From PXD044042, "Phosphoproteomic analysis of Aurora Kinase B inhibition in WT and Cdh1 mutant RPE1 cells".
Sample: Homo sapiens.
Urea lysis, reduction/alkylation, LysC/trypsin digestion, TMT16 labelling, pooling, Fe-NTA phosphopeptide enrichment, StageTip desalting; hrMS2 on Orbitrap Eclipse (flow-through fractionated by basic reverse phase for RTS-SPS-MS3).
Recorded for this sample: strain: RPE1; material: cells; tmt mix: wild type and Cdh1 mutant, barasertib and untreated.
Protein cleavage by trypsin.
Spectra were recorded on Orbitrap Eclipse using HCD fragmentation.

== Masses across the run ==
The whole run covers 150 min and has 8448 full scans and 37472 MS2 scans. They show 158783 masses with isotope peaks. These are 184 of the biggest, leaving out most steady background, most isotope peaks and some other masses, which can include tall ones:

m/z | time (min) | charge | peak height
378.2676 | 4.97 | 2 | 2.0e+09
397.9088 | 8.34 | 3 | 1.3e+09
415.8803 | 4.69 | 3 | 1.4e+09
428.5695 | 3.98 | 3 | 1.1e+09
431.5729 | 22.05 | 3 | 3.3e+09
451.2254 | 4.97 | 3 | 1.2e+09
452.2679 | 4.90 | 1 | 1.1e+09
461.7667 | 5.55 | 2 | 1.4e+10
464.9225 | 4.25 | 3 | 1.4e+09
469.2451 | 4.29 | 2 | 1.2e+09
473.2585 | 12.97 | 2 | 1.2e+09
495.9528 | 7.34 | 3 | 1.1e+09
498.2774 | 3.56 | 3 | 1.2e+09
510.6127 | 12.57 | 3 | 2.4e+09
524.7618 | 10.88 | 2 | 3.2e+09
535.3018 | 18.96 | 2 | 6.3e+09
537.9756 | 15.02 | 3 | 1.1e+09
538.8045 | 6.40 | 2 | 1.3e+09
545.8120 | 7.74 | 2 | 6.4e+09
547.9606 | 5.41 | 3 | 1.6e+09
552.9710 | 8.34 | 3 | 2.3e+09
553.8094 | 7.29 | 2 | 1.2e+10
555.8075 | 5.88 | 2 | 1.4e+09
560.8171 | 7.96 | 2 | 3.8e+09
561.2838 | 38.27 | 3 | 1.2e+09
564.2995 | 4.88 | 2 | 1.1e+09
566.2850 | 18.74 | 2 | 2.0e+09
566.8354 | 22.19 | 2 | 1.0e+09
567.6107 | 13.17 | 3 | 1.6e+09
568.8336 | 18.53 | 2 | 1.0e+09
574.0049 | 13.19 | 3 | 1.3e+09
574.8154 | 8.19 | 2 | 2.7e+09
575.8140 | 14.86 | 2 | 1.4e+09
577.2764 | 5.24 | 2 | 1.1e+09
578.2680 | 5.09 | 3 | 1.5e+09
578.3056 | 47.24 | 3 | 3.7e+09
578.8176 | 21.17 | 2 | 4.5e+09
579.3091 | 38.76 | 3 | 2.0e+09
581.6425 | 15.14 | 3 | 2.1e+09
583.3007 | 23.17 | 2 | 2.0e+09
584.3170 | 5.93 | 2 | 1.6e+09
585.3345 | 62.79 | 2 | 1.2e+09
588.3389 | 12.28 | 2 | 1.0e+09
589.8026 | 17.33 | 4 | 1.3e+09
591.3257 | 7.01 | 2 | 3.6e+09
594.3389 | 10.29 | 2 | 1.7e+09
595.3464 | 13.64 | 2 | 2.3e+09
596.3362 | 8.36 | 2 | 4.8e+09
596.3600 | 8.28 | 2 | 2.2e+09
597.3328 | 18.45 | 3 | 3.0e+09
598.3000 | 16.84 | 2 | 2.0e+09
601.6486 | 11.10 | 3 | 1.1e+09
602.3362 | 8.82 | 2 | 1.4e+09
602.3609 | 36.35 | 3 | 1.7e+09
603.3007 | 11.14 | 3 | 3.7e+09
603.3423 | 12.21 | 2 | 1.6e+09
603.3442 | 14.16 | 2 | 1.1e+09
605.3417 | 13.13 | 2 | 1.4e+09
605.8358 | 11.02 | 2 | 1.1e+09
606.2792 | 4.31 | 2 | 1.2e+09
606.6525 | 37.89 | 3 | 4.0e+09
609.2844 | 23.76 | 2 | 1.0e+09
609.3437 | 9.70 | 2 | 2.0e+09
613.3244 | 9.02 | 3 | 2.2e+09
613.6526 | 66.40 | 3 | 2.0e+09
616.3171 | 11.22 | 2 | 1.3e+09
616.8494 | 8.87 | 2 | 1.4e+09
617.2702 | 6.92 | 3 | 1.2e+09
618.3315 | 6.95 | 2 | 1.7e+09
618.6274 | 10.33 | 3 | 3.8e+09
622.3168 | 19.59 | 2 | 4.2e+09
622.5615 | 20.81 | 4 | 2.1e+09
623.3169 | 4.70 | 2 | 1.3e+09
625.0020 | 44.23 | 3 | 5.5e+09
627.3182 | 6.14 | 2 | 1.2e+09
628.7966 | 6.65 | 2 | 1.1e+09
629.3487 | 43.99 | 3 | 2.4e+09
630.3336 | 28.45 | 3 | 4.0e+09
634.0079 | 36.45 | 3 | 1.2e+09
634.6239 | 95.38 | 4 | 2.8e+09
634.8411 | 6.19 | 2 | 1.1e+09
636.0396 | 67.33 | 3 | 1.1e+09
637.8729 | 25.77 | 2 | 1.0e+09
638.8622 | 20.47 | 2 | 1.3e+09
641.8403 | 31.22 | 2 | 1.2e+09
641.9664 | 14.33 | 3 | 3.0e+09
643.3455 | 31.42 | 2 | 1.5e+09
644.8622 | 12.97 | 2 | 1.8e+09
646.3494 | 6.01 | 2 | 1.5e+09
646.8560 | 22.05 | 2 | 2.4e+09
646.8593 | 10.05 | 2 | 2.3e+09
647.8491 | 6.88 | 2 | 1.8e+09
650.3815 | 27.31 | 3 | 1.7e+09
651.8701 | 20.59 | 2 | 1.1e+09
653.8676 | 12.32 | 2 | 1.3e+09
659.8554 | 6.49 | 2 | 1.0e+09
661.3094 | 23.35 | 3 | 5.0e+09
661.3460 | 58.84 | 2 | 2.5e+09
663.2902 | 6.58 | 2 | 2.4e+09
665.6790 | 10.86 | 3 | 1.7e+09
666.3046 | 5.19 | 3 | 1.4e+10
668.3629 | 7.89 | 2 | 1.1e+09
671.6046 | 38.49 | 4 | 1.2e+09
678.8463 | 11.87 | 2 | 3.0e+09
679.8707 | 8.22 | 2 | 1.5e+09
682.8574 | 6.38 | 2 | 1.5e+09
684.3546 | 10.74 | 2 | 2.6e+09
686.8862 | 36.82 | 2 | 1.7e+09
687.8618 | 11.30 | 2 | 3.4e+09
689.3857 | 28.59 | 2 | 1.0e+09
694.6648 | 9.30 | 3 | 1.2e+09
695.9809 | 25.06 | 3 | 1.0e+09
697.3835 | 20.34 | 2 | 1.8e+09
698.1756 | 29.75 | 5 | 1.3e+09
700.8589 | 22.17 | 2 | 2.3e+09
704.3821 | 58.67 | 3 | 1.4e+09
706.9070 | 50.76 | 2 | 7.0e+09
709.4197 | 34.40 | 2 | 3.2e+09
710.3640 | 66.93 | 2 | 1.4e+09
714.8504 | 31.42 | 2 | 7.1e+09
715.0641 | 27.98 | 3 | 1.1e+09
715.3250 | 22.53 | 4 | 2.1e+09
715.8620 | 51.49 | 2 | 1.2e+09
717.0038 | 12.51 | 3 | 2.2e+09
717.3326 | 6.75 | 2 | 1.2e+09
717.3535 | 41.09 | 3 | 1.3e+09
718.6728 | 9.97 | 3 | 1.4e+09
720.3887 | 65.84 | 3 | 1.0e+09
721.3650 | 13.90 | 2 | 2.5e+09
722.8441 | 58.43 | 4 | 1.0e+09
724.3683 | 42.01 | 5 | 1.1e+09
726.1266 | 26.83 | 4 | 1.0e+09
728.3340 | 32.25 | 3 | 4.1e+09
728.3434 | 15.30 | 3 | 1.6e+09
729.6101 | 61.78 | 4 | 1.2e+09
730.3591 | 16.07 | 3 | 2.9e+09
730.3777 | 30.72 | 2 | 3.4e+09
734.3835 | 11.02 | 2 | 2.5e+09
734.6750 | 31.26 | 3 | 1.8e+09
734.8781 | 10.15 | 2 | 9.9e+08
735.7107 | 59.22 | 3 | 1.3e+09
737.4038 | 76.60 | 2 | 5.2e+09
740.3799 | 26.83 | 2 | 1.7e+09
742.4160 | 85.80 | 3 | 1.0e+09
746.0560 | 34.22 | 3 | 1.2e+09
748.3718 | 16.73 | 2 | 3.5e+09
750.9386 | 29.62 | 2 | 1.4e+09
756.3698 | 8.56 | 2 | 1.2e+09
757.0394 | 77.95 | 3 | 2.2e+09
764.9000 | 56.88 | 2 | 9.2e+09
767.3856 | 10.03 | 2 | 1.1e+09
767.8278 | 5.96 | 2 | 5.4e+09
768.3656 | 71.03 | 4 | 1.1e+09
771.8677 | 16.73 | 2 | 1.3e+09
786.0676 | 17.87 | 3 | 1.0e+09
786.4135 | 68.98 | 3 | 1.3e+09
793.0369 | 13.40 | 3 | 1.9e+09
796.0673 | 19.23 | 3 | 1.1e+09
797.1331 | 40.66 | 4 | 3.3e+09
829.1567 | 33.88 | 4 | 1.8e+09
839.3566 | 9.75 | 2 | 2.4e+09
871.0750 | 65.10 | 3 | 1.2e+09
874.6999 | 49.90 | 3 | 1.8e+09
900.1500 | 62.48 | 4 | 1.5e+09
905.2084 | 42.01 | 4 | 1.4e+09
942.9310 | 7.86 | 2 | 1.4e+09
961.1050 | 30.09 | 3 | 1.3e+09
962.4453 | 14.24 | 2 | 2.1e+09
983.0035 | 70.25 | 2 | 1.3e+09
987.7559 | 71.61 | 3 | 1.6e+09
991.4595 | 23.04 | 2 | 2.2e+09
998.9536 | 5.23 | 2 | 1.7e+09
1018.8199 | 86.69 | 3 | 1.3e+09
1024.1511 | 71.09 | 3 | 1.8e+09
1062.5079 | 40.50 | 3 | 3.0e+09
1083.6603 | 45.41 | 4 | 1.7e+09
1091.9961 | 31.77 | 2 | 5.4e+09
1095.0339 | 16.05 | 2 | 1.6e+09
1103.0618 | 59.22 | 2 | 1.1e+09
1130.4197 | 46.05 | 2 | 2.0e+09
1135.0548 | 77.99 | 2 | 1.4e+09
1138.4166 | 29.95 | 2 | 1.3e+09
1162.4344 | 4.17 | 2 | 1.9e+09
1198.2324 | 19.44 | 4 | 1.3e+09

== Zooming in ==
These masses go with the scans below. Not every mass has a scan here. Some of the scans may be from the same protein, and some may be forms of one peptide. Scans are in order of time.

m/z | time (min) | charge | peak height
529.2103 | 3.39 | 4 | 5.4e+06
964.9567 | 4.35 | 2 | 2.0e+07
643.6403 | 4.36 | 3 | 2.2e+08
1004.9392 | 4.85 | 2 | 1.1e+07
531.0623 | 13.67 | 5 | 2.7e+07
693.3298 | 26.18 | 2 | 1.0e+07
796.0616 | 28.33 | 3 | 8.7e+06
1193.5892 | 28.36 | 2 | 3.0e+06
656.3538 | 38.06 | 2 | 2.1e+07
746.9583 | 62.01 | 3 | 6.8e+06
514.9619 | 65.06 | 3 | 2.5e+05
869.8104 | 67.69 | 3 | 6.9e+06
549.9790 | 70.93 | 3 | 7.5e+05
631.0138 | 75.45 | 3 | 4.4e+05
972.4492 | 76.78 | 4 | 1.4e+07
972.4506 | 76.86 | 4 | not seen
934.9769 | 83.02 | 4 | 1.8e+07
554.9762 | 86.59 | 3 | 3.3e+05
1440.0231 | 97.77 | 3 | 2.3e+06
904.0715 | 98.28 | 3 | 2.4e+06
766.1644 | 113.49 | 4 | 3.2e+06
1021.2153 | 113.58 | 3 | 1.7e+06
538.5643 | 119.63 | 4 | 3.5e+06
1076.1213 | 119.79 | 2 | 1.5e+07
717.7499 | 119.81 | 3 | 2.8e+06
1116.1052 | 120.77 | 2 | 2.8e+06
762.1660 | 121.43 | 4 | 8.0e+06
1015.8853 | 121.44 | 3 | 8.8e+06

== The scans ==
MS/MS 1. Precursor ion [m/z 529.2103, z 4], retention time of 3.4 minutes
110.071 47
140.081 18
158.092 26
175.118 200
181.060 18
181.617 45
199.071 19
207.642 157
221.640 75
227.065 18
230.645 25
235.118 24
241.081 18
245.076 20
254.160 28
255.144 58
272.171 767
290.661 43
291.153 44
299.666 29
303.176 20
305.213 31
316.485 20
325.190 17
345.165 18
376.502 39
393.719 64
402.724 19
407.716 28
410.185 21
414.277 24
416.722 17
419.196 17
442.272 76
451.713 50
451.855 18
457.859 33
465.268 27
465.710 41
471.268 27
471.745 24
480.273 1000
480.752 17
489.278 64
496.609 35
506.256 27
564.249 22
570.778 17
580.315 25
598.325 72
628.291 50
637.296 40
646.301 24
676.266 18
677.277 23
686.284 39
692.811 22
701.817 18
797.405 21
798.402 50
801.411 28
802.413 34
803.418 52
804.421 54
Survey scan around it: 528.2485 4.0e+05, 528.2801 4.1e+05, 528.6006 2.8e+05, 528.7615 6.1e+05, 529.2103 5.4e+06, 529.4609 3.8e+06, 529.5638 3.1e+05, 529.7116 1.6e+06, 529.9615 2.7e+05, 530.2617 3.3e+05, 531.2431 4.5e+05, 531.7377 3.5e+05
Shortlist: {"[TMTpro]-HSS[Phospho]PHQS[Phospho]EDEEDPR": "80%", "[TMTpro]-HS[Phospho]SPHQS[Phospho]EDEEDPR": "20%"}
Protein: Glycogen [starch] synthase, muscle (GYS1, P13807)
Annotated peaks under the best match:
imm H: 110.071
y1-NH3: 158.092
y1: 175.118
b1 2+: 221.640
y2-H2O: 254.160
y2-NH3: 255.144
y2: 272.171
b3-H3PO4 2+: 299.666
intact tag: 305.213
a1: 414.277
b5-H3PO4 2+: 416.722
b1: 442.272
b5 2+: 465.710
b6-H3PO4 2+: 480.752
b7-H3PO4 2+: 564.249
b3-H3PO4: 598.325
b9-H3PO4 2+: 686.284

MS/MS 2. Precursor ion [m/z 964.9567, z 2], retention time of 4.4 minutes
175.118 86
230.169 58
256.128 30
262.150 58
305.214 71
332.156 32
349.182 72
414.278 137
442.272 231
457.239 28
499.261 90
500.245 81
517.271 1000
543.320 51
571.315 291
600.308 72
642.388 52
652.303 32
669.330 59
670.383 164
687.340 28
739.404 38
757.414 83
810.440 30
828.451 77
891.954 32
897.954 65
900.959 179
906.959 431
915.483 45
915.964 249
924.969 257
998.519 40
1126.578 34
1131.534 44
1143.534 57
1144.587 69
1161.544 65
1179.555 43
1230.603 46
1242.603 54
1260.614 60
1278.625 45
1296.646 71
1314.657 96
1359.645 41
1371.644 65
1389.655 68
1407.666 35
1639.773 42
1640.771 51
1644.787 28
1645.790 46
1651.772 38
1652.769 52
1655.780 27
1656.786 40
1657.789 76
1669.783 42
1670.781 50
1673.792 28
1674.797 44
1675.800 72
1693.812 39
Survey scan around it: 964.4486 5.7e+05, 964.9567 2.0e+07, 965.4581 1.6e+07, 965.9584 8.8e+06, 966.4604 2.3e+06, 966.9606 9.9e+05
Shortlist: {"[TMTpro]-HEVSASTQST[Phospho]PASSR": "98%"}
Protein: Spectrin beta chain, non-erythrocytic 1 (SPTBN1, Q01082)
Annotated peaks:
y1: 175.118
int(PAS): 256.128
y2: 262.150
intact tag: 305.214
y3-NH3: 332.156
y3: 349.182
a1: 414.278
b1: 442.272
y5-H2O: 499.261
y5-NH3: 500.245
y5: 517.271
a2: 543.320
b2: 571.315
y6-H3PO4: 600.308
a3: 642.388
b3: 670.383
y7-H3PO4: 687.340
b4-H2O: 739.404
b4: 757.414
b5-H2O: 810.440
b5: 828.451
b6: 915.483
precursor-H3PO4 2+: 915.964
b7-H2O: 998.519
b8-H2O: 1126.578
b8: 1144.587
y12-H3PO4: 1161.544
y13-H3PO4: 1260.614
b10-H3PO4: 1314.657
y14-H3PO4: 1389.655

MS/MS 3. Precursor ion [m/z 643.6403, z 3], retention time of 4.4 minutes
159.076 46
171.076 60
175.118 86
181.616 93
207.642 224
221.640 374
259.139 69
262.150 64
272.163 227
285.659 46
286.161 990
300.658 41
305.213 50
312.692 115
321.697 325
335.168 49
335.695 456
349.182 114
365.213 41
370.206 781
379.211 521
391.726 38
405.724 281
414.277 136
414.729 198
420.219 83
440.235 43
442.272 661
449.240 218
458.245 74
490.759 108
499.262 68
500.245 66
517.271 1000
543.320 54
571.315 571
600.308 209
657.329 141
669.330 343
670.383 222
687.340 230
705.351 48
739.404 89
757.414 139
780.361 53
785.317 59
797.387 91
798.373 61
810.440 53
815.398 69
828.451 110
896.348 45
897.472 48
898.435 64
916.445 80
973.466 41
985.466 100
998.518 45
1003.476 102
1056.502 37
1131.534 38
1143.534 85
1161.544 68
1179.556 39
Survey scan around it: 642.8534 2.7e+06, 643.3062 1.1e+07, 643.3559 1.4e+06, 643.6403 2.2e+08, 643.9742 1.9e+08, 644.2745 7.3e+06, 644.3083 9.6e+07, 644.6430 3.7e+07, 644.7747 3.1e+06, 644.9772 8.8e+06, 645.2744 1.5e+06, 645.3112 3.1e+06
The same neutral mass as scan 2, in a different charge state and at about the same time. Recurring here: that scan's b2, b3, b4, b5, y1, y2, y3 and y5.
Shortlist: {"[TMTpro]-HEVSASTQST[Phospho]PASSR": "98%"}
Protein: Spectrin beta chain, non-erythrocytic 1 (SPTBN1, Q01082)
Annotated peaks:
int(SA): 159.076
y1: 175.118
b1 2+: 221.640
y5 2+: 259.139
y2: 262.150
b2 2+: 286.161
y6-H3PO4 2+: 300.658
intact tag: 305.213
b3 2+: 335.695
y3: 349.182
b4-H2O 2+: 370.206
b4 2+: 379.211
b5-H2O 2+: 405.724
a1: 414.277
b5 2+: 414.729
y4: 420.219
b1: 442.272
b6-H2O 2+: 449.240
b6 2+: 458.245
y5-H2O: 499.262
y5-NH3: 500.245
y5: 517.271
a2: 543.320
b2: 571.315
y6-H3PO4: 600.308
b3: 670.383
y7-H3PO4: 687.340
b4-H2O: 739.404
b4: 757.414
y7: 785.317
b5-H2O: 810.440
y8-H3PO4: 815.398
b5: 828.451
y8-NH3: 896.348
b6-H2O: 897.472
y9-H3PO4: 916.445
b7-H2O: 998.518
y10-H3PO4: 1003.476
y12-H3PO4: 1161.544

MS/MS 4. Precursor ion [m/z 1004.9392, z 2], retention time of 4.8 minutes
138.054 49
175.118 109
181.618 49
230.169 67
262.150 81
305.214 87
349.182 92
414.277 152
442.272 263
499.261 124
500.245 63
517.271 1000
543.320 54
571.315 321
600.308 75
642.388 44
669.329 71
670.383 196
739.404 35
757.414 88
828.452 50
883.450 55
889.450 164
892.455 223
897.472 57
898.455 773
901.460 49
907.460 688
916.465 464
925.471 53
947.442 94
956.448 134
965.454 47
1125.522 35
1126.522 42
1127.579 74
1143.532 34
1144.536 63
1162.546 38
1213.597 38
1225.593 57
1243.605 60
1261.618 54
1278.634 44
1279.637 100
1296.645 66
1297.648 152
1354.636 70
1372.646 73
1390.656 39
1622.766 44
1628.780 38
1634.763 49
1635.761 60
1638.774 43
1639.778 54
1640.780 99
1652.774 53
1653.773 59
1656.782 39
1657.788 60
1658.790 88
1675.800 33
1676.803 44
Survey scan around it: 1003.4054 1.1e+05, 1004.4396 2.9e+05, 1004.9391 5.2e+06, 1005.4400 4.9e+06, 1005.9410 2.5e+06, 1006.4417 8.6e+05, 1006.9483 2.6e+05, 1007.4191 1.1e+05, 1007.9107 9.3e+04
Relative to scan 3, this peptide measures about 79.96 Da heavier. Recurring here: scan 3's b2, b3, b4, b5, y1, y2, y3 and y5.
Shortlist: {"[TMTpro]-HEVSAS[Phospho]TQST[Phospho]PASSR": "60%", "[TMTpro]-HEVSASTQS[Phospho]T[Phospho]PASSR": "20%", "[TMTpro]-HEVSAST[Phospho]QST[Phospho]PASSR": "15%"}
Protein: Spectrin beta chain, non-erythrocytic 1 (SPTBN1, Q01082)
Annotated peaks under the best match:
y1: 175.118
y2: 262.150
intact tag: 305.214
y3: 349.182
a1: 414.277
b1: 442.272
y5-H2O: 499.261
y5-NH3: 500.245
y5: 517.271
a2: 543.320
b2: 571.315
y6-H3PO4: 600.308
a3: 642.388
b3: 670.383
b4-H2O: 739.404
b4: 757.414
b5: 828.452
b6-H3PO4: 897.472

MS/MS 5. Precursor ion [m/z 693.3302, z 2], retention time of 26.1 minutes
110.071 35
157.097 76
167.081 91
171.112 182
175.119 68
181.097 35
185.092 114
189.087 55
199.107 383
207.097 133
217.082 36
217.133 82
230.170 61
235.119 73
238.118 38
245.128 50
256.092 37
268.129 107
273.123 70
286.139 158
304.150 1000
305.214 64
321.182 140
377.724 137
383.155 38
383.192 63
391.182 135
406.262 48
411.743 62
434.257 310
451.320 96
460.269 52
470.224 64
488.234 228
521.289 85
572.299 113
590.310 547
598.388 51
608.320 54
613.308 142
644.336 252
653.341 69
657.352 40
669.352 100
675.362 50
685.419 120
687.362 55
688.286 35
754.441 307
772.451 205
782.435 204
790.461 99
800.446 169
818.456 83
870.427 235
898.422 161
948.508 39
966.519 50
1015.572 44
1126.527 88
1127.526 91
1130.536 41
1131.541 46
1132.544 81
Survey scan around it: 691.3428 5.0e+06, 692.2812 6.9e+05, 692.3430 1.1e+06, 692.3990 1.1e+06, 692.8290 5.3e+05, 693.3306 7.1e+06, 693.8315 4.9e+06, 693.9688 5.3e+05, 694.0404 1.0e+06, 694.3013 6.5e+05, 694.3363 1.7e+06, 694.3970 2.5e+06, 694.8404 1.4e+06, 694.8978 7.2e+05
Shortlist: {"[TMTpro]-ESS[Phospho]PIPSPTS": "98%"}
Protein: Spectrin beta chain, non-erythrocytic 1 (SPTBN1, Q01082)
Annotated peaks:
int(PS-CO): 157.097
int(PS-H2O): 167.081
int(PT-CO): 171.112
int(PT-H2O): 181.097
int(PS): 185.092
y2-H2O: 189.087
int(PT): 199.107
y2: 207.097
y3-H2O: 286.139
y3: 304.150
intact tag: 305.214
int(PSPT): 383.192
y4: 391.182
a1: 406.262
b1: 434.257
y5-H2O: 470.224
y5: 488.234
b2: 521.289
b3-H3PO4: 590.310
precursor-H3PO4 2+: 644.336
b4-H3PO4: 687.362
b3: 688.286
b5-H3PO4: 800.446
a5: 870.427
b5: 898.422

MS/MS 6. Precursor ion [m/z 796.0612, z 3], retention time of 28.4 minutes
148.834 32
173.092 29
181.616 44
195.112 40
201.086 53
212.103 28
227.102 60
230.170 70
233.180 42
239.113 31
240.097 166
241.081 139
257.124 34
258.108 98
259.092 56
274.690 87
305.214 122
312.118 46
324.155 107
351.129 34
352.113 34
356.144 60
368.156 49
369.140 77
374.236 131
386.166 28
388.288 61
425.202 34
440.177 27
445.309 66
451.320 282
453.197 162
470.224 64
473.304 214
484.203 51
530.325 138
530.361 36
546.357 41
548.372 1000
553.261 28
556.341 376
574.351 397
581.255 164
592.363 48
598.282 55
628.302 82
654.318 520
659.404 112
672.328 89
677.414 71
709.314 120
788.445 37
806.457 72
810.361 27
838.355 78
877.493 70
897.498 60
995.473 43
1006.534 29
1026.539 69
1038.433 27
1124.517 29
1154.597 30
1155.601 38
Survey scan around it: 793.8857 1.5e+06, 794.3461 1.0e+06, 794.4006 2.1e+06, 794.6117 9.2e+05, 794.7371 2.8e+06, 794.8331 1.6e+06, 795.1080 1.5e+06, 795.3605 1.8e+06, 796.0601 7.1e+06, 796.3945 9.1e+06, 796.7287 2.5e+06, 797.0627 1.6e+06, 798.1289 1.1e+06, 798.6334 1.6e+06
Shortlist: {"[TMTpro]-S[Phospho]VTPPEEQQEAEEPK[TMTpro]": "98%"}
Protein: M-phase inducer phosphatase 2 (CDC25B, P30305)
Annotated peaks:
int(EA-CO): 173.092
int(PP): 195.112
int(EA): 201.086
int(PE): 227.102
int(EQ-H2O): 240.097
int(EE-H2O): 241.081
int(QQ): 257.124
int(EQ): 258.108
int(EE): 259.092
y2 2+: 274.690
intact tag: 305.214
int(PPE): 324.155
int(PEE): 356.144
int(EQQ-H2O): 368.156
int(EQQ): 386.166
int(TPPE): 425.202
y1: 451.320
int(PPEE): 453.197
b2-H3PO4: 473.304
int(PEEQ): 484.203
y2-H2O: 530.361
y2: 548.372
b3-H3PO4: 574.351
int(PPEEQ): 581.255
b3-H2O: 654.318
y3-H2O: 659.404
b3: 672.328
y3: 677.414
int(PPEEQQ): 709.314
y4-H2O: 788.445
y4: 806.457
y5: 877.493
b6-H3PO4: 897.498
b6: 995.473
y6: 1006.534
b7-H3PO4: 1026.539
b7: 1124.517
b8-H3PO4: 1154.597
b8-H3PO4 M+1: 1155.601

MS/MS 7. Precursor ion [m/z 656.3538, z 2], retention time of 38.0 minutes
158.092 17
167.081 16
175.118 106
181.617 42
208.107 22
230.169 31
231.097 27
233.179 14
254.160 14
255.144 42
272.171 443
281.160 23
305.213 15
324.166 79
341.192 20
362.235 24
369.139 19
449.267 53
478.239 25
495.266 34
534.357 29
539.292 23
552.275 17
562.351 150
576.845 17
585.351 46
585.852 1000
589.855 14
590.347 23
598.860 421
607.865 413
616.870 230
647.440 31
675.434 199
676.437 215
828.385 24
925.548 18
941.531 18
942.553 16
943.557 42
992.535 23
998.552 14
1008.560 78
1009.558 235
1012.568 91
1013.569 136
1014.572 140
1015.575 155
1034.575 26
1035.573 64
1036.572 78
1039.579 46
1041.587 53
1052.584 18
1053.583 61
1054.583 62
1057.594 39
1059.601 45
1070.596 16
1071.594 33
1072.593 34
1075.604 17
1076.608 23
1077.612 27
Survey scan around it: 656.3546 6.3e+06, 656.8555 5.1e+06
Shortlist: {"[TMTpro]-GSLLPTS[Phospho]PR": "95%"}
Protein: Isoform 2 of Bromodomain-containing protein 8 (BRD8, Q9H0E9-2) (or a close relative)
Annotated peaks:
y1-NH3: 158.092
y1: 175.118
y2-H2O: 254.160
y2-NH3: 255.144
y2: 272.171
intact tag: 305.213
y3-H3PO4: 341.192
b1: 362.235
b2: 449.267
a3: 534.357
y5-H3PO4: 539.292
b3: 562.351
a4: 647.440
b4: 675.434
b7-H3PO4: 942.553

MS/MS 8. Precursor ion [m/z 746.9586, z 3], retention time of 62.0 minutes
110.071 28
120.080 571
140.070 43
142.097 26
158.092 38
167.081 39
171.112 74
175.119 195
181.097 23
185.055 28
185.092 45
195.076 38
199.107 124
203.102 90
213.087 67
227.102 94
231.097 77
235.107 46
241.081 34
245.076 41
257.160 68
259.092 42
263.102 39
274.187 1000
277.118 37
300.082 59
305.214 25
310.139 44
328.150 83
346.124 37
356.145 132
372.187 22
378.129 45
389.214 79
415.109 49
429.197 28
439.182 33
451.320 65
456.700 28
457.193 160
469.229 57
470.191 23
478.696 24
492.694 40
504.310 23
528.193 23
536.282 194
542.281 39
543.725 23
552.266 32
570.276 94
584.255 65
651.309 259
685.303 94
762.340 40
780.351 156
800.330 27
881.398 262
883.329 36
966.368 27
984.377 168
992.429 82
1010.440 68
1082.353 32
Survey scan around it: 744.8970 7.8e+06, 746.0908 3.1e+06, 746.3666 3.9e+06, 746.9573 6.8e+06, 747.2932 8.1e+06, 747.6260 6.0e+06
Shortlist: unknown

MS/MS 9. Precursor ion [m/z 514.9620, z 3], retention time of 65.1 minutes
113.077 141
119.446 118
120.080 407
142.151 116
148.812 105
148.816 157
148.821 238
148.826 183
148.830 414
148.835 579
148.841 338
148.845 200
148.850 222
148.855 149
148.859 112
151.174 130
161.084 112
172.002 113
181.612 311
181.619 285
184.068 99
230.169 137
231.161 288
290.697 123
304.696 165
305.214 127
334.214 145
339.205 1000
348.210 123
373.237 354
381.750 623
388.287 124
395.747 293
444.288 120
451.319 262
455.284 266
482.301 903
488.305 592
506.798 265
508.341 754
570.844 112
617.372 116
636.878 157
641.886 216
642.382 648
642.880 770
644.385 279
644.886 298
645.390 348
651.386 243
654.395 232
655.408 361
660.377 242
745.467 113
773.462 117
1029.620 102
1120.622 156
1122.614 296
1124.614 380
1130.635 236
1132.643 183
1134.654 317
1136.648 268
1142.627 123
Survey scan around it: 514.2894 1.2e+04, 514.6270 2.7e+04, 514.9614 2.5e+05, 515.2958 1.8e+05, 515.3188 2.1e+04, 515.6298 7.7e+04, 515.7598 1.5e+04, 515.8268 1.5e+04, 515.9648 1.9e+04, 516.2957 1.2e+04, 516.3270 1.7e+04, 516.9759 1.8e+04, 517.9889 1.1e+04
Shortlist: {"[TMTpro]-RFS[Phospho]LFGK[TMTpro]": "95%"}
Protein: Spectrin beta chain, non-erythrocytic 1 (SPTBN1, Q01082) (or a close relative)
Annotated peaks:
imm F: 120.080
b1 2+: 231.161
b2 2+: 304.696
intact tag: 305.214
b3-H3PO4 2+: 339.205
b4-H3PO4 2+: 395.747
y1: 451.319
precursor-H3PO4 3+: 482.301
y2: 508.341
y3: 655.408

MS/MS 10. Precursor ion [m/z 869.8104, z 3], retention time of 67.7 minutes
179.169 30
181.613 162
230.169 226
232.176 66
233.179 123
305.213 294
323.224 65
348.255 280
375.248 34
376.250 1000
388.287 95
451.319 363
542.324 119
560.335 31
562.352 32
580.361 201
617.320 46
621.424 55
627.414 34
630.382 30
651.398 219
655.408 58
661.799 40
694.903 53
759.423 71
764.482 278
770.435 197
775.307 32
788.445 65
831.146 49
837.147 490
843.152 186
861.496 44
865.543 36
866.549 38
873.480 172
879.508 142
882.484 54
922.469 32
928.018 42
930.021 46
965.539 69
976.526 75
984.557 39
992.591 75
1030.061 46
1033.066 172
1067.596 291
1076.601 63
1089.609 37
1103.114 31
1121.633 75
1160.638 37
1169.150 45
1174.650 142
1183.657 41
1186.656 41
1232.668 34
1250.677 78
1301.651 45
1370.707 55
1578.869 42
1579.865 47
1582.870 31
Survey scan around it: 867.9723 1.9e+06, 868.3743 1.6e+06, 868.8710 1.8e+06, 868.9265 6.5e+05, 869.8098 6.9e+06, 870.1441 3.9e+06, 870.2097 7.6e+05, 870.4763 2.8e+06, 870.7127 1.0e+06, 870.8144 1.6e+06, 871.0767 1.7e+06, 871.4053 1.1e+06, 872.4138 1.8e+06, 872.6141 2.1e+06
Shortlist: {"[TMTpro]-APS[Phospho]IDGK[TMTpro]EELDLAEK[TMTpro]": "99%"}
Protein: Isoform 2 of Bromodomain-containing protein 8 (BRD8, Q9H0E9-2) (or a close relative)
Annotated peaks:
intact tag: 305.213
a1: 348.255
b1: 376.250
y1: 451.319
b3-H3PO4: 542.324
y2-H2O: 562.352
y2: 580.361
b7-H3PO4 2+: 630.382
y3: 651.398
b4-H3PO4: 655.408
b8-H3PO4 2+: 694.903
b9-H3PO4 2+: 759.423
y4: 764.482
b5-H3PO4: 770.435
precursor-H3PO4 3+: 837.147
y5-H2O: 861.496
b11-H3PO4 2+: 873.480
y5: 879.508
b11 2+: 922.469
y11 2+: 928.018
b12-H3PO4 2+: 930.021
b13-H3PO4 2+: 965.539
y12 2+: 984.557
y6: 992.591
b14-H3PO4 2+: 1030.061
y14-H3PO4 2+: 1067.596
y7: 1121.633
y8-H2O: 1232.668
y8: 1250.677

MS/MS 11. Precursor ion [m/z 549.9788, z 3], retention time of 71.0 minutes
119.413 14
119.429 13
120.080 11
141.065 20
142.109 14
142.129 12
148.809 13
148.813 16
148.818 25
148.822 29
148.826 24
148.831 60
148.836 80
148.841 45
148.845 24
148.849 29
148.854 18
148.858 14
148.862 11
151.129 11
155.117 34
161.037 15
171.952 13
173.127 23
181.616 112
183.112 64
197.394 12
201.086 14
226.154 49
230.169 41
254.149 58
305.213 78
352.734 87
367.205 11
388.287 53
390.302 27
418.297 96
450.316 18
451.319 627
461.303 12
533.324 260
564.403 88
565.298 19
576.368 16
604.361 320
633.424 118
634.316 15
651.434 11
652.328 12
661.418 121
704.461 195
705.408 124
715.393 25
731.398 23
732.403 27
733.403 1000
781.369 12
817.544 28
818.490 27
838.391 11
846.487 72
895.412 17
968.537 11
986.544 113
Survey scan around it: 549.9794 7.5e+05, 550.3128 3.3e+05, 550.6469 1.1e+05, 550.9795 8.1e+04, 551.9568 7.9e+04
Shortlist: {"[TMTpro]-IDAEIAS[Phospho]LK[TMTpro]": "99%"}
Protein: Coiled-coil domain-containing protein 90B, mitochondrial (CCDC90B, Q9GZT6)
Annotated peaks:
int(AE): 201.086
intact tag: 305.213
y4-H3PO4 2+: 352.734
a1: 390.302
b1: 418.297
y1: 451.319
b2: 533.324
y2: 564.403
a3: 576.368
b3: 604.361
y3-H3PO4: 633.424
y4-H3PO4: 704.461
a4: 705.408
b4-H2O: 715.393
y3: 731.398
b4: 733.403
y5-H3PO4: 817.544
a5: 818.490
b5: 846.487
b7-H3PO4: 986.544

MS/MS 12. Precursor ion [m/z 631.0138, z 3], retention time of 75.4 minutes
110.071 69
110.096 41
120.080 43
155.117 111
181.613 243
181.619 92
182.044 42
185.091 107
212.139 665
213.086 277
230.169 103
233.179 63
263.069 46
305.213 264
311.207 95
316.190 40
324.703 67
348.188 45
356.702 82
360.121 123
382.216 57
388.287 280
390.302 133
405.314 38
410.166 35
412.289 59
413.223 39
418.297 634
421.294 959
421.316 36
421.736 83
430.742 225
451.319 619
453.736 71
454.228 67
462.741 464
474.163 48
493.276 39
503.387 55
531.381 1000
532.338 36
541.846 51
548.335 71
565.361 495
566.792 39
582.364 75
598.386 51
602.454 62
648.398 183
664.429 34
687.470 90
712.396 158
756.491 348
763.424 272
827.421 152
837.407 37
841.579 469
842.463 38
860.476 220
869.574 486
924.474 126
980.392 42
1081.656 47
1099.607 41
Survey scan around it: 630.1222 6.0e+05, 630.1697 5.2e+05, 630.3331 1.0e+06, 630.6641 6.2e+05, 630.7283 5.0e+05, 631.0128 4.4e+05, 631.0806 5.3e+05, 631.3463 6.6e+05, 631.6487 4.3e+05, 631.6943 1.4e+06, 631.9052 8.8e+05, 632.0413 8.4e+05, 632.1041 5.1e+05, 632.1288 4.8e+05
Shortlist: {"[TMTpro]-LLVGS[Phospho]LPDM[Oxidation]NK[TMTpro]": "99%"}
Protein: Glycogen [starch] synthase, muscle (GYS1, P13807)
Annotated peaks:
int(PD-CO): 185.091
int(PD): 213.086
int(DM[Oxidation]): 263.069
intact tag: 305.213
y3-CH4SO 2+: 324.703
y3-NH3 2+: 348.188
y3 2+: 356.702
int(PDM[Oxidation]): 360.121
a1: 390.302
b1: 418.297
y5-CH4SO 2+: 430.742
y1: 451.319
y5-H2O 2+: 453.736
y5-NH3 2+: 454.228
y5 2+: 462.741
int(PDM[Oxidation]N): 474.163
a2: 503.387
b2: 531.381
y2-NH3: 548.335
y2: 565.361
a3: 602.454
y3-CH4SO: 648.398
b4: 687.470
y3: 712.396
b5-H3PO4: 756.491
y4-CH4SO: 763.424
y4: 827.421
y5-CH4SO: 860.476
b6-H3PO4: 869.574
y5: 924.474
b8-H3PO4: 1081.656

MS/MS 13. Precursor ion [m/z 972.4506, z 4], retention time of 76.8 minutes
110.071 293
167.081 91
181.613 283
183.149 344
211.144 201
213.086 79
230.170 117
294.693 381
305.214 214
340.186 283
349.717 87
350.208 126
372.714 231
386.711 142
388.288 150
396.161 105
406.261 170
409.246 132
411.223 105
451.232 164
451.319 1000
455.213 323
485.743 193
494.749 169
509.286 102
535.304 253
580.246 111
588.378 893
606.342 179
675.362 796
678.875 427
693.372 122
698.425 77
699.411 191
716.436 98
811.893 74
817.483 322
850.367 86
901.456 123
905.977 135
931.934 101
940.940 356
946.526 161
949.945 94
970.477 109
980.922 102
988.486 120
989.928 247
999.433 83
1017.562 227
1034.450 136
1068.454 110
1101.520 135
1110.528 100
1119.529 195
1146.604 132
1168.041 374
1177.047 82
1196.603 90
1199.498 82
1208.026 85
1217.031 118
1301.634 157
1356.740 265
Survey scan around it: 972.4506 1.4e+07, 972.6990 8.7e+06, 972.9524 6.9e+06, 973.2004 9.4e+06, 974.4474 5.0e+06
Shortlist: {"[TMTpro]-TEAS[Phospho]PESMLS[Phospho]PSHGSNPIEDPLEAETQHK[TMTpro]": "75%", "[TMTpro]-TEAS[Phospho]PESMLSPS[Phospho]HGSNPIEDPLEAETQHK[TMTpro]": "15%", "[TMTpro]-TEAS[Phospho]PESMLSPSHGS[Phospho]NPIEDPLEAETQHK[TMTpro]": "10%"}
Protein: Isoform 2 of Bromodomain-containing protein 8 (BRD8, Q9H0E9-2) (or a close relative)
Annotated peaks under the best match:
imm H: 110.071
int(PI-CO): 183.149
int(PI): 211.144
int(DP): 213.086
y2 2+: 294.693
intact tag: 305.214
int(PIE): 340.186
y3-NH3 2+: 350.208
int(HGSN): 396.161
b1: 406.261
y4 2+: 409.246
int(PLEA): 411.223
y1: 451.319
int(PIED): 455.213
y6 2+: 509.286
b2: 535.304
int(PSHGSN): 580.246
y2: 588.378
b3: 606.342
b4-H3PO4: 675.362
y9 2+: 678.875
y3-H2O: 698.425
y3-NH3: 699.411
y3: 716.436
y4: 817.483
b6-H3PO4: 901.456
y13 2+: 905.977
y5: 946.526
b7-H3PO4: 988.486
b16-H3PO4 2+: 989.928
b6: 999.433
y6: 1017.562
b7-H2O: 1068.454
b8-H3PO4: 1119.529
y7: 1146.604
b8-H2O: 1199.498
b20-H3PO4 2+: 1217.031
y9: 1356.740

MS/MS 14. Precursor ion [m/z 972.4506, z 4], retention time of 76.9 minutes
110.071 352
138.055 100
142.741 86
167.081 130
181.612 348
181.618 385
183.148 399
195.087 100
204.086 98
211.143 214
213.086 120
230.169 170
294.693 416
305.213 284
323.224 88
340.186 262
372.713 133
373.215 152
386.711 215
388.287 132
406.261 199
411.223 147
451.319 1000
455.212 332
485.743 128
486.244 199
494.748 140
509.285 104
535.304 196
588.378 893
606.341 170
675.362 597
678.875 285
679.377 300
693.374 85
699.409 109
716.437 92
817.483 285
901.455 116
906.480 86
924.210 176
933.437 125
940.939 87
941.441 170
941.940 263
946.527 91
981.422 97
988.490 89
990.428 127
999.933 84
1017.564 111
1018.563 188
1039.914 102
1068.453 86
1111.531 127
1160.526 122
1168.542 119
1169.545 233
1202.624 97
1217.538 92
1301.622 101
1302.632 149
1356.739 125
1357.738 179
Shortlist: {"[TMTpro]-TEAS[Phospho]PESMLS[Phospho]PSHGSNPIEDPLEAETQHK[TMTpro]": "65%", "[TMTpro]-TEAS[Phospho]PESMLSPS[Phospho]HGSNPIEDPLEAETQHK[TMTpro]": "15%", "[TMTpro]-TEAS[Phospho]PESMLSPSHGS[Phospho]NPIEDPLEAETQHK[TMTpro]": "10%"}
Protein: Isoform 2 of Bromodomain-containing protein 8 (BRD8, Q9H0E9-2) (or a close relative)
Annotated peaks under the best match:
imm H: 110.071
int(PI-CO): 183.148
int(HG): 195.087
int(PI): 211.143
int(DP): 213.086
y2 2+: 294.693
intact tag: 305.213
int(PIE): 340.186
b1: 406.261
int(PLEA): 411.223
y1: 451.319
int(PIED): 455.212
y6 2+: 509.285
b2: 535.304
y2: 588.378
b3: 606.341
b4-H3PO4: 675.362
y9 2+: 678.875
y9 2+ M+1: 679.377
y3-NH3: 699.409
y3: 716.437
y4: 817.483
b6-H3PO4: 901.455
y5: 946.527
b6-H2O: 981.422
b7-H3PO4: 988.490
y6: 1017.564
b7-H2O: 1068.453
y9: 1356.739
y9 M+1: 1357.738

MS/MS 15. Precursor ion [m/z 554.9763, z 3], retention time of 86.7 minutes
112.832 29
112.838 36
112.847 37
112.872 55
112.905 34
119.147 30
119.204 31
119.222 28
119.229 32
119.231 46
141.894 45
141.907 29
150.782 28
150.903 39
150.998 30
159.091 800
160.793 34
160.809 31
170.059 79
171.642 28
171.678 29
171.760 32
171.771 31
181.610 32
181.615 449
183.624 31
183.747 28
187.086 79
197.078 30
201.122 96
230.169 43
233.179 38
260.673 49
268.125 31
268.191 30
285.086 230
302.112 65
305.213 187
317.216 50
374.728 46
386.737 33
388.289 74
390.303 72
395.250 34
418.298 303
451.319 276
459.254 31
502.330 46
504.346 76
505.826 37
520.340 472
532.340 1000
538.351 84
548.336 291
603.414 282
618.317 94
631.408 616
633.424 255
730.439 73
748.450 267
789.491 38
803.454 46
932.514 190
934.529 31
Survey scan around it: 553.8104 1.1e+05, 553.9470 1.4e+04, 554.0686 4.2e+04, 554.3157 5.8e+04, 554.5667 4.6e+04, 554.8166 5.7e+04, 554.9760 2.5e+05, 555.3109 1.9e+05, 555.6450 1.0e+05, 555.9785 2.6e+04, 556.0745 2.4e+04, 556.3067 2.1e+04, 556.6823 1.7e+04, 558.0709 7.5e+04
Shortlist: {"[TMTpro]-LNVWDLS[Phospho]K[TMTpro]": "99%"}
Protein: Histone-binding protein RBBP7 (RBBP7, Q16576) (or a close relative)
Annotated peaks:
imm W: 159.091
y2-H3PO4 2+: 260.673
int(WD): 302.112
intact tag: 305.213
y3-H3PO4 2+: 317.216
y4-H3PO4 2+: 374.728
a1: 390.303
b1: 418.298
y1: 451.319
a2: 504.346
y2-H3PO4: 520.340
b2: 532.340
a3: 603.414
y2: 618.317
b3: 631.408
y3-H3PO4: 633.424
y4-H3PO4: 748.450
b5: 932.514
y5-H3PO4: 934.529

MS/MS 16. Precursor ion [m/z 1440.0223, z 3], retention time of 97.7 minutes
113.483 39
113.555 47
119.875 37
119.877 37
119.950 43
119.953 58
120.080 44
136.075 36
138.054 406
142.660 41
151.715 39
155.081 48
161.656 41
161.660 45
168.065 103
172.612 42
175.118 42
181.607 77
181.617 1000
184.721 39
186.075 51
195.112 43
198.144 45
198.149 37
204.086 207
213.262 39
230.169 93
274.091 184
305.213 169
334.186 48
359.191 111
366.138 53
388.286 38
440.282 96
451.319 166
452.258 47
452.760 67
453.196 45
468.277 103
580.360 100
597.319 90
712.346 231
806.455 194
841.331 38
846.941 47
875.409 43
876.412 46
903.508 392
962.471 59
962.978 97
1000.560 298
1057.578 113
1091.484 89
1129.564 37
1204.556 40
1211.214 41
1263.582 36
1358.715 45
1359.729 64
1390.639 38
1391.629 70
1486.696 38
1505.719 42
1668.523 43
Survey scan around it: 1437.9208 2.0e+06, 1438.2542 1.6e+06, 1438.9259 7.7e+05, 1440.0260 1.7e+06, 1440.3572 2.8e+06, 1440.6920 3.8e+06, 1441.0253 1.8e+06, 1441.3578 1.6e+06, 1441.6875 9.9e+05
Shortlist: {"[TMTpro]-YEDYSELGELPPRS[Phospho]PLEPVC[Carbamidomethyl]EDGPFGPPPEEK[TMTpro]": "90%"}
Protein: TBC1 domain family member 1 (TBC1D1, Q86TI0)
Annotated peaks:
imm F: 120.080
imm Y: 136.075
intact tag: 305.213
a1: 440.282
y1: 451.319
y5 2+: 452.258
int(PPEE): 453.196
b1: 468.277
y2: 580.360
b2: 597.319
b3: 712.346
y4: 806.455
b4: 875.409
b4 M+1: 876.412
y5: 903.508
y6: 1000.560
y7: 1057.578
b6: 1091.484
b7: 1204.556
y10: 1358.715
y10 M+1: 1359.729
b9: 1390.639

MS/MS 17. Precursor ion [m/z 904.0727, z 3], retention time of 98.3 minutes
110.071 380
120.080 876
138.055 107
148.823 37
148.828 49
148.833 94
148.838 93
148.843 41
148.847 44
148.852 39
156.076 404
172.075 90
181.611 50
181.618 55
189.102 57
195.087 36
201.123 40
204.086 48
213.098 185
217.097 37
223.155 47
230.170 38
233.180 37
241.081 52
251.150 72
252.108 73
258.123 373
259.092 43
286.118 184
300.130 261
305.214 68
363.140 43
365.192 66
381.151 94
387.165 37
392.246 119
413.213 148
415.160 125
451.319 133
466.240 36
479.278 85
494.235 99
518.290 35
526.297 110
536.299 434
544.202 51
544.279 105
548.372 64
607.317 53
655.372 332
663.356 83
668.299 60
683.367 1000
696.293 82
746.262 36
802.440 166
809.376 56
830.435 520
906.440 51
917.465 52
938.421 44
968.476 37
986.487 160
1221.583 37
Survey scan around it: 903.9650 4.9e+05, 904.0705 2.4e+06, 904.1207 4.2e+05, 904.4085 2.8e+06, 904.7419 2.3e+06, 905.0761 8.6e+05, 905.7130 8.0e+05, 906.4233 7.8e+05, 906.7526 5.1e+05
Shortlist: {"[TMTpro]-SSGFFSS[Phospho]FEESDIENHLISGH": "90%", "[TMTpro]-SSGFFSSFEES[Phospho]DIENHLISGH": "10%"}
Protein: TBC1 domain family member 1 (TBC1D1, Q86TI0)
Annotated peaks under the best match:
imm H: 110.071
imm F: 120.080
y1: 156.076
y2-H2O: 195.087
int(IS): 201.123
y2: 213.098
int(HL-CO): 223.155
int(EE-H2O): 241.081
int(HL): 251.150
int(NH): 252.108
int(EE): 259.092
y3: 300.130
intact tag: 305.214
int(ENH-H2O): 363.140
int(NHL): 365.192
int(ENH): 381.151
b1: 392.246
y4: 413.213
b2: 479.278
int(IENH): 494.235
b3-H2O: 518.290
y5: 526.297
b3: 536.299
a4: 655.372
y6: 663.356
b4: 683.367
a5: 802.440
b5: 830.435
y8: 906.440
b6: 917.465
b7-H3PO4: 986.487
y11: 1221.583

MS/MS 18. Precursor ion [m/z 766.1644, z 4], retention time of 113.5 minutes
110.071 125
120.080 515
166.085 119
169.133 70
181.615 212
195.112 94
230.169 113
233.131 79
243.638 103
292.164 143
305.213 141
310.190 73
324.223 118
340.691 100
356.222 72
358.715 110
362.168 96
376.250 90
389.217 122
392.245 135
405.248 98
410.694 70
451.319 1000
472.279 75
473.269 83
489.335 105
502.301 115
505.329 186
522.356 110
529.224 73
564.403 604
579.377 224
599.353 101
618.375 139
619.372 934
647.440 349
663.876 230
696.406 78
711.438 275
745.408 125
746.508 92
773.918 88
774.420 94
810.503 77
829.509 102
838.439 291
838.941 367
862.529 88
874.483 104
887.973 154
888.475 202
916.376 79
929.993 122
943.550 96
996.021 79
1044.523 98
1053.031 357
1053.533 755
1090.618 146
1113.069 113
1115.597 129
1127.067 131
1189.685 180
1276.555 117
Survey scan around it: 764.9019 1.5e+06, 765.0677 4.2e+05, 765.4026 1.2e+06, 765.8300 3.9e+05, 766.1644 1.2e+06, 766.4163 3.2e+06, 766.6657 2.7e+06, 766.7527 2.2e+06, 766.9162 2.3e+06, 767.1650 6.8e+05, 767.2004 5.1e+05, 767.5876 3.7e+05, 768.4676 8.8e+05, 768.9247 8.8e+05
Shortlist: {"[TMTpro]-SINPLGGFVHYGEVTNDFVM[Oxidation]LK[TMTpro]": "99%"}
Protein: Large ribosomal subunit protein uL3 (RPL3, P39023)
Annotated peaks:
imm H: 110.071
imm F: 120.080
intact tag: 305.213
y3-CH4SO 2+: 324.223
y3 2+: 356.222
int(DFV): 362.168
b1: 392.245
y1: 451.319
b2: 505.329
y2: 564.403
b3: 619.372
y3-CH4SO: 647.440
b10 2+: 663.876
y3: 711.438
b11 2+: 745.408
y4-CH4SO: 746.508
b12 2+: 773.918
b12 2+ M+1: 774.420
y4: 810.503
b5: 829.509
b13 2+: 838.439
b13 2+ M+1: 838.941
b14 2+: 887.973
b14 2+ M+1: 888.475
b15-NH3 2+: 929.993
b7: 943.550
b17-NH3 2+: 1044.523
b17 2+: 1053.031
b17 2+ M+1: 1053.533
b8: 1090.618
b9: 1189.685

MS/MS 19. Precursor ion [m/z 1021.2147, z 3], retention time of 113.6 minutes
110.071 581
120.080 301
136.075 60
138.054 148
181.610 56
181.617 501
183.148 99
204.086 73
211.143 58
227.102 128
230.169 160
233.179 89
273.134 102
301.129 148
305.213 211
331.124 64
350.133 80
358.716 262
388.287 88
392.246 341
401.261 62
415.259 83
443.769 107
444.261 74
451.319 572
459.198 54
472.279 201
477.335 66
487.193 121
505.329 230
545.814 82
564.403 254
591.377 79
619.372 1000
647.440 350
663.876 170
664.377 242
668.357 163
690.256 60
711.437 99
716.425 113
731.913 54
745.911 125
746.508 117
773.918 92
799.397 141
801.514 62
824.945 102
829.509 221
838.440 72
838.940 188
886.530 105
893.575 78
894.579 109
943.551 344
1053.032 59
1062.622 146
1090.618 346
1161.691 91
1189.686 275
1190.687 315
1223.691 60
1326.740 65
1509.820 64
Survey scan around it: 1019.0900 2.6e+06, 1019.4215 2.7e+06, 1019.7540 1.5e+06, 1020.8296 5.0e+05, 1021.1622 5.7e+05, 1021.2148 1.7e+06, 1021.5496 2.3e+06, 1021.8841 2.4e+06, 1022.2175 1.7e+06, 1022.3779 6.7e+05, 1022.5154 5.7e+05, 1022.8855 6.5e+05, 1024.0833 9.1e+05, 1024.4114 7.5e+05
Same neutral mass as scan 18, in a different charge state and at about the same time. Recurring here: that scan's b9, b10 2+, b12 2+, b13 2+, b17 2+, y1, y2 and y3.
Shortlist: {"[TMTpro]-SINPLGGFVHYGEVTNDFVM[Oxidation]LK[TMTpro]": "99%"}
Protein: Large ribosomal subunit protein uL3 (RPL3, P39023)
Annotated peaks:
imm H: 110.071
imm F: 120.080
imm Y: 136.075
int(PL-CO): 183.148
int(PL): 211.143
int(HY-CO): 273.134
int(HY): 301.129
intact tag: 305.213
int(TND): 331.124
int(YGE): 350.133
b1: 392.246
y1: 451.319
a2: 477.335
int(HYGE): 487.193
b2: 505.329
y2: 564.403
a3: 591.377
b3: 619.372
y3-CH4SO: 647.440
b10 2+: 663.876
b10 2+ M+1: 664.377
y3: 711.437
b4: 716.425
y4-CH4SO: 746.508
b12 2+: 773.918
a5: 801.514
b5: 829.509
b13 2+: 838.440
b6: 886.530
y5-CH4SO: 893.575
b7: 943.551
b17 2+: 1053.032
a8: 1062.622
b8: 1090.618
a9: 1161.691
b9: 1189.686
b9 M+1: 1190.687
y8-CH4SO: 1223.691
b10: 1326.740

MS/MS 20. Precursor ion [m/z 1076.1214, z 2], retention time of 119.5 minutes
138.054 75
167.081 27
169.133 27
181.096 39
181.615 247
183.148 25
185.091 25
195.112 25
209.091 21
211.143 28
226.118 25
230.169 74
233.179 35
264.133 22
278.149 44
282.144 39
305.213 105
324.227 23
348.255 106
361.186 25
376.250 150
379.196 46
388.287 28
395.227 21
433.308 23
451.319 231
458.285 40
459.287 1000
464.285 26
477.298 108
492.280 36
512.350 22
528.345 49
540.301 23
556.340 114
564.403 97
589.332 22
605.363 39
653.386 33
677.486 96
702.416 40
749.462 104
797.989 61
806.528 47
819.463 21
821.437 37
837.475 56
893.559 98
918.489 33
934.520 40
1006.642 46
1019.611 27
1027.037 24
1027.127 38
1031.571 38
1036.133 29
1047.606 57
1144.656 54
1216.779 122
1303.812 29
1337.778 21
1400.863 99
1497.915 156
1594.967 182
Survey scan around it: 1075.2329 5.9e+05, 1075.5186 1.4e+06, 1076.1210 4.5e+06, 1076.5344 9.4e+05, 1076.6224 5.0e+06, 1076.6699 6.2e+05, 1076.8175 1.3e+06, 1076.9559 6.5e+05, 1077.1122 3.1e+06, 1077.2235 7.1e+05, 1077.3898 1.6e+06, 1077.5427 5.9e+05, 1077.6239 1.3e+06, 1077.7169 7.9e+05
Shortlist: {"[TMTpro]-AT[Phospho]PPPSPLLSELLK[TMTpro]": "99%"}
Protein: Isoform 2 of Bromodomain-containing protein 8 (BRD8, Q9H0E9-2) (or a close relative)
Annotated peaks:
int(PS-H2O): 167.081
int(PL-CO): 183.148
int(PS): 185.091
int(PP): 195.112
int(PL): 211.143
int(PPS-H2O): 264.133
int(PPS): 282.144
intact tag: 305.213
int(PLL): 324.227
a1: 348.255
b1: 376.250
int(PPPS): 379.196
int(PSPL): 395.227
y1-H2O: 433.308
y1: 451.319
b2-H3PO4: 459.287
int(PPSPL): 492.280
int(PLLSE): 540.301
b3-H3PO4: 556.340
y2: 564.403
int(PPPSPL): 589.332
int(PPSPLL): 605.363
b4-H3PO4: 653.386
y3: 677.486
y11 2+: 749.462
y12 2+: 797.989
y4: 806.528
b6-H3PO4: 837.475
y5: 893.559
b7-H3PO4: 934.520
y6: 1006.642
precursor-H3PO4 2+: 1027.127
b8-H3PO4: 1047.606
y8: 1216.779
y9: 1303.812
y10: 1400.863
y11: 1497.915
y12: 1594.967

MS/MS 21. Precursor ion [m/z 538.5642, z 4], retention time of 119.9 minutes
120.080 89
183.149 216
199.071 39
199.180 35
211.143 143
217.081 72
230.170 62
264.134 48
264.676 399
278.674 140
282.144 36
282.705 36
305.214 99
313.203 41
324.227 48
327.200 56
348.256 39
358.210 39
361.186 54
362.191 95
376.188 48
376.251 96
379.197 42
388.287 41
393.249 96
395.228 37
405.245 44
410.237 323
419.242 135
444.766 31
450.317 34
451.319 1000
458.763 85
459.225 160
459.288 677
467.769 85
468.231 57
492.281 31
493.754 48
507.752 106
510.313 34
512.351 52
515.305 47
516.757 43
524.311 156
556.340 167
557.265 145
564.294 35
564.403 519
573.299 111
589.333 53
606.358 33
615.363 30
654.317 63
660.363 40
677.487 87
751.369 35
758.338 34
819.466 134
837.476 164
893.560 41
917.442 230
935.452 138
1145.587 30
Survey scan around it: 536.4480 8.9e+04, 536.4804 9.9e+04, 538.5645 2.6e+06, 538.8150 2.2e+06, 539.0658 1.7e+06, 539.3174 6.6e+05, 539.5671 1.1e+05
The same neutral mass as scan 20, at another charge and at about the same time. Shared peaks include scan 20's b1, y1, y2, y3 and y5.
Shortlist: {"[TMTpro]-AT[Phospho]PPPSPLLSELLK[TMTpro]": "99%"}
Protein: Isoform 2 of Bromodomain-containing protein 8 (BRD8, Q9H0E9-2) (or a close relative)
Annotated peaks:
int(PL-CO): 183.149
int(SE-H2O): 199.071
int(PL): 211.143
int(SE): 217.081
int(PPS-H2O): 264.134
int(PPS): 282.144
y2 2+: 282.705
intact tag: 305.214
int(PLL): 324.227
a1: 348.256
b1: 376.251
int(PPPS): 379.197
int(PSPL): 395.228
y1: 451.319
b2-H3PO4: 459.288
int(PPSPL): 492.281
b3-H3PO4: 556.340
b2: 557.265
y2: 564.403
int(PPPSPL): 589.333
b3: 654.317
y3: 677.487
b4: 751.369
b6-H3PO4: 837.476
y5: 893.560
b6-H2O: 917.442
b6: 935.452
b8: 1145.587

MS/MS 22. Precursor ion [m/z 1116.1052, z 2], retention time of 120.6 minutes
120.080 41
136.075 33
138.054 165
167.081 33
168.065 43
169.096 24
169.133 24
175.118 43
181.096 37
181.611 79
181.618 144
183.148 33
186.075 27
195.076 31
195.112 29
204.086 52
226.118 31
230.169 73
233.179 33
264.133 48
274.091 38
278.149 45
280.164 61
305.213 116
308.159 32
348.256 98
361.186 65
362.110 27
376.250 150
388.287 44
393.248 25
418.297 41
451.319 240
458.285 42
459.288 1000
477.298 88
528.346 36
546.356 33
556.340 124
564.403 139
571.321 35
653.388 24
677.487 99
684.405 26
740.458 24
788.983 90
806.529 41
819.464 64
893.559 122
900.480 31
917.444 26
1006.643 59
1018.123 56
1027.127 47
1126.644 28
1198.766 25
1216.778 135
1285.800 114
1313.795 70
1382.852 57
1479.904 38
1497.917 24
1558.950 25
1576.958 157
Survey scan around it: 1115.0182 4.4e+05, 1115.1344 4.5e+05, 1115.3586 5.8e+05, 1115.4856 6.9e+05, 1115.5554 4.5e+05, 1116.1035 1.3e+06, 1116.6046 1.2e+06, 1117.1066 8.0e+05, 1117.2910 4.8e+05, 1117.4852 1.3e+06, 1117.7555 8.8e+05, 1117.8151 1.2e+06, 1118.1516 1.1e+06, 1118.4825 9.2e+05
Against scan 20, the neutral mass is about 79.97 Da heavier. Shared peaks include that scan's b1, y1, y2, y3, y4, y5, y6 and y8.
Shortlist: {"[TMTpro]-AT[Phospho]PPPS[Phospho]PLLSELLK[TMTpro]": "99%"}
Protein: Isoform 2 of Bromodomain-containing protein 8 (BRD8, Q9H0E9-2) (or a close relative)
Annotated peaks:
int(PP): 195.112
intact tag: 305.213
a1: 348.256
int(PPS[Phospho]): 362.110
b1: 376.250
y1: 451.319
b2-H3PO4: 459.288
b3-H3PO4: 556.340
y2: 564.403
b4-H3PO4: 653.388
y3: 677.487
y11-H3PO4 2+: 740.458
y12-H3PO4 2+: 788.983
y4: 806.529
y5: 893.559
b6-H3PO4: 917.444
y6: 1006.643
y8-H2O: 1198.766
y8: 1216.778
y9-H3PO4: 1285.800
y10-H3PO4: 1382.852
y11-H3PO4: 1479.904
y12-H3PO4: 1576.958

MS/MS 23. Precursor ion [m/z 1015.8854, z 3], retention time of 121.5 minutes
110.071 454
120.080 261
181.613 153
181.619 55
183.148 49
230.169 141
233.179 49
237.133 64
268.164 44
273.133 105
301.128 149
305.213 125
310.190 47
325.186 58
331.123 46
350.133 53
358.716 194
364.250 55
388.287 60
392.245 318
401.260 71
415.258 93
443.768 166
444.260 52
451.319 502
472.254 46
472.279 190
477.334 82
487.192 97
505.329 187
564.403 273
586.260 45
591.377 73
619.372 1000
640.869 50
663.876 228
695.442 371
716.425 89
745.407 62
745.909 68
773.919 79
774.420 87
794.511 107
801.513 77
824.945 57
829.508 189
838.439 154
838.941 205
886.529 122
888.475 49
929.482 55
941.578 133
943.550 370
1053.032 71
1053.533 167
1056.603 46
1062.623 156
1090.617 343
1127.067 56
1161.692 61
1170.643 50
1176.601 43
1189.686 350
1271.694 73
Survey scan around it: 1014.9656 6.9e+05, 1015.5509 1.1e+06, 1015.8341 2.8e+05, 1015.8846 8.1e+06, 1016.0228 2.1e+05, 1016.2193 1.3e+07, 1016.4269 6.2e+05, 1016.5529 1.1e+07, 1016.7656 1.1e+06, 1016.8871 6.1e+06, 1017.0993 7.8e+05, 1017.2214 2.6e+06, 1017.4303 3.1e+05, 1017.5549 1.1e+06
Relative to scan 19, this peptide measures about 15.99 Da lighter. Shared peaks include that scan's b8, b9, b10 2+, b12 2+, b13 2+, b17 2+, y1 and y2. Shifted by that mass: that scan's y3 to 695.442.
Shortlist: {"[TMTpro]-SINPLGGFVHYGEVTNDFVMLK[TMTpro]": "99%"}
Protein: Large ribosomal subunit protein uL3 (RPL3, P39023)
Annotated peaks:
imm H: 110.071
imm F: 120.080
int(VH): 237.133
int(PLG): 268.164
int(HY-CO): 273.133
int(HY): 301.128
intact tag: 305.213
int(INP): 325.186
int(TND): 331.123
int(YGE): 350.133
a1: 364.250
b1: 392.245
y1: 451.319
int(PLGGF): 472.254
a2: 477.334
int(HYGE): 487.192
b2: 505.329
y2: 564.403
a3: 591.377
b3: 619.372
b10 2+: 663.876
y3: 695.442
b4: 716.425
b11 2+: 745.407
b11 2+ M+1: 745.909
b12 2+: 773.919
b12 2+ M+1: 774.420
y4: 794.511
a5: 801.513
b5: 829.508
b13 2+: 838.439
b13 2+ M+1: 838.941
b6: 886.529
y5: 941.578
b7: 943.550
b17 2+: 1053.032
b17 2+ M+1: 1053.533
y6: 1056.603
a8: 1062.623
b8: 1090.617
a9: 1161.692
y7: 1170.643
b9: 1189.686
y8: 1271.694

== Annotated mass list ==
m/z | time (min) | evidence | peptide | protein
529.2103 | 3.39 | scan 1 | [TMTpro]-HSS[Phospho]PHQS[Phospho]EDEEDPR (site uncertain) | GYS1
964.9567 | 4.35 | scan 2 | [TMTpro]-HEVSASTQST[Phospho]PASSR | SPTBN1
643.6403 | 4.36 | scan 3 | [TMTpro]-HEVSASTQST[Phospho]PASSR | SPTBN1
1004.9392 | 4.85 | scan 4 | [TMTpro]-HEVSAS[Phospho]TQST[Phospho]PASSR (site uncertain) | SPTBN1
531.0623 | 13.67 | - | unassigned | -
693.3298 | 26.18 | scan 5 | [TMTpro]-ESS[Phospho]PIPSPTS | SPTBN1
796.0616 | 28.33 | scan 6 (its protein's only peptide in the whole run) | [TMTpro]-S[Phospho]VTPPEEQQEAEEPK[TMTpro] | CDC25B (rests on one peptide)
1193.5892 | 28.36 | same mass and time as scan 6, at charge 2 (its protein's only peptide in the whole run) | [TMTpro]-S[Phospho]VTPPEEQQEAEEPK[TMTpro] | CDC25B (rests on one peptide)
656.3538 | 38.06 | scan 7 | [TMTpro]-GSLLPTS[Phospho]PR | BRD8 (or a close relative)
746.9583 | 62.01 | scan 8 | unassigned | -
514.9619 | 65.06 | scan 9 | [TMTpro]-RFS[Phospho]LFGK[TMTpro] | SPTBN1 (or a close relative)
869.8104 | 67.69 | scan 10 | [TMTpro]-APS[Phospho]IDGK[TMTpro]EELDLAEK[TMTpro] | BRD8 (or a close relative)
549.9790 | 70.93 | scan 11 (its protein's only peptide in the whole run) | [TMTpro]-IDAEIAS[Phospho]LK[TMTpro] | CCDC90B (rests on one peptide)
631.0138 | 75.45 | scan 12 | [TMTpro]-LLVGS[Phospho]LPDM[Oxidation]NK[TMTpro] | GYS1
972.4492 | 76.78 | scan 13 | [TMTpro]-TEAS[Phospho]PESMLS[Phospho]PSHGSNPIEDPLEAETQHK[TMTpro] (site uncertain) | BRD8 (or a close relative)
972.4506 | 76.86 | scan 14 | [TMTpro]-TEAS[Phospho]PESMLS[Phospho]PSHGSNPIEDPLEAETQHK[TMTpro] (site uncertain) | BRD8 (or a close relative)
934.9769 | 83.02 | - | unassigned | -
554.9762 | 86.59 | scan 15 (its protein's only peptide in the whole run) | [TMTpro]-LNVWDLS[Phospho]K[TMTpro] | RBBP7 (or a close relative) (rests on one peptide)
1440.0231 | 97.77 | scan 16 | [TMTpro]-YEDYSELGELPPRS[Phospho]PLEPVC[Carbamidomethyl]EDGPFGPPPEEK[TMTpro] | TBC1D1
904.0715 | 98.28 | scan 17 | [TMTpro]-SSGFFSS[Phospho]FEESDIENHLISGH (site uncertain) | TBC1D1
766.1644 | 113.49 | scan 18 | [TMTpro]-SINPLGGFVHYGEVTNDFVM[Oxidation]LK[TMTpro] | RPL3
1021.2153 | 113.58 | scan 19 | [TMTpro]-SINPLGGFVHYGEVTNDFVM[Oxidation]LK[TMTpro] | RPL3
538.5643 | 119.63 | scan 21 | [TMTpro]-AT[Phospho]PPPSPLLSELLK[TMTpro] | BRD8 (or a close relative)
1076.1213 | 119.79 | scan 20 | [TMTpro]-AT[Phospho]PPPSPLLSELLK[TMTpro] | BRD8 (or a close relative)
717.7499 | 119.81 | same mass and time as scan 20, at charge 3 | [TMTpro]-AT[Phospho]PPPSPLLSELLK[TMTpro] | BRD8 (or a close relative)
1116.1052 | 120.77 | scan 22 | [TMTpro]-AT[Phospho]PPPS[Phospho]PLLSELLK[TMTpro] | BRD8 (or a close relative)
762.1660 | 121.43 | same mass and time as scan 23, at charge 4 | [TMTpro]-SINPLGGFVHYGEVTNDFVMLK[TMTpro] | RPL3
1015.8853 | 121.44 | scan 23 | [TMTpro]-SINPLGGFVHYGEVTNDFVMLK[TMTpro] | RPL3

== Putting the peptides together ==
- Scans 1 and 12: 2 peptides of Glycogen [starch] synthase, muscle (GYS1, P13807). These scans cover residues 408-418 and 651-664 of its 737 residues.
- Scans 2, 3, 4, 5 and 9: 3 peptides of Spectrin beta chain, non-erythrocytic 1 (SPTBN1, Q01082). These scans cover residues 2163-2172, 2311-2325 and 2356-2362 of its 2364 residues. 1 of the peptides could also come from a close relative.
- Scans 7, 10, 13, 14, 20, 21 and 22: 4 peptides of Isoform 2 of Bromodomain-containing protein 8 (BRD8, Q9H0E9-2). These scans cover residues 263-276, 278-286, 458-472 and 649-677 of its 951 residues. Each could also come from a close relative.
- Scans 16 and 17: 2 peptides of TBC1 domain family member 1 (TBC1D1, Q86TI0). These scans cover residues 257-277 and 682-713 of its 1168 residues.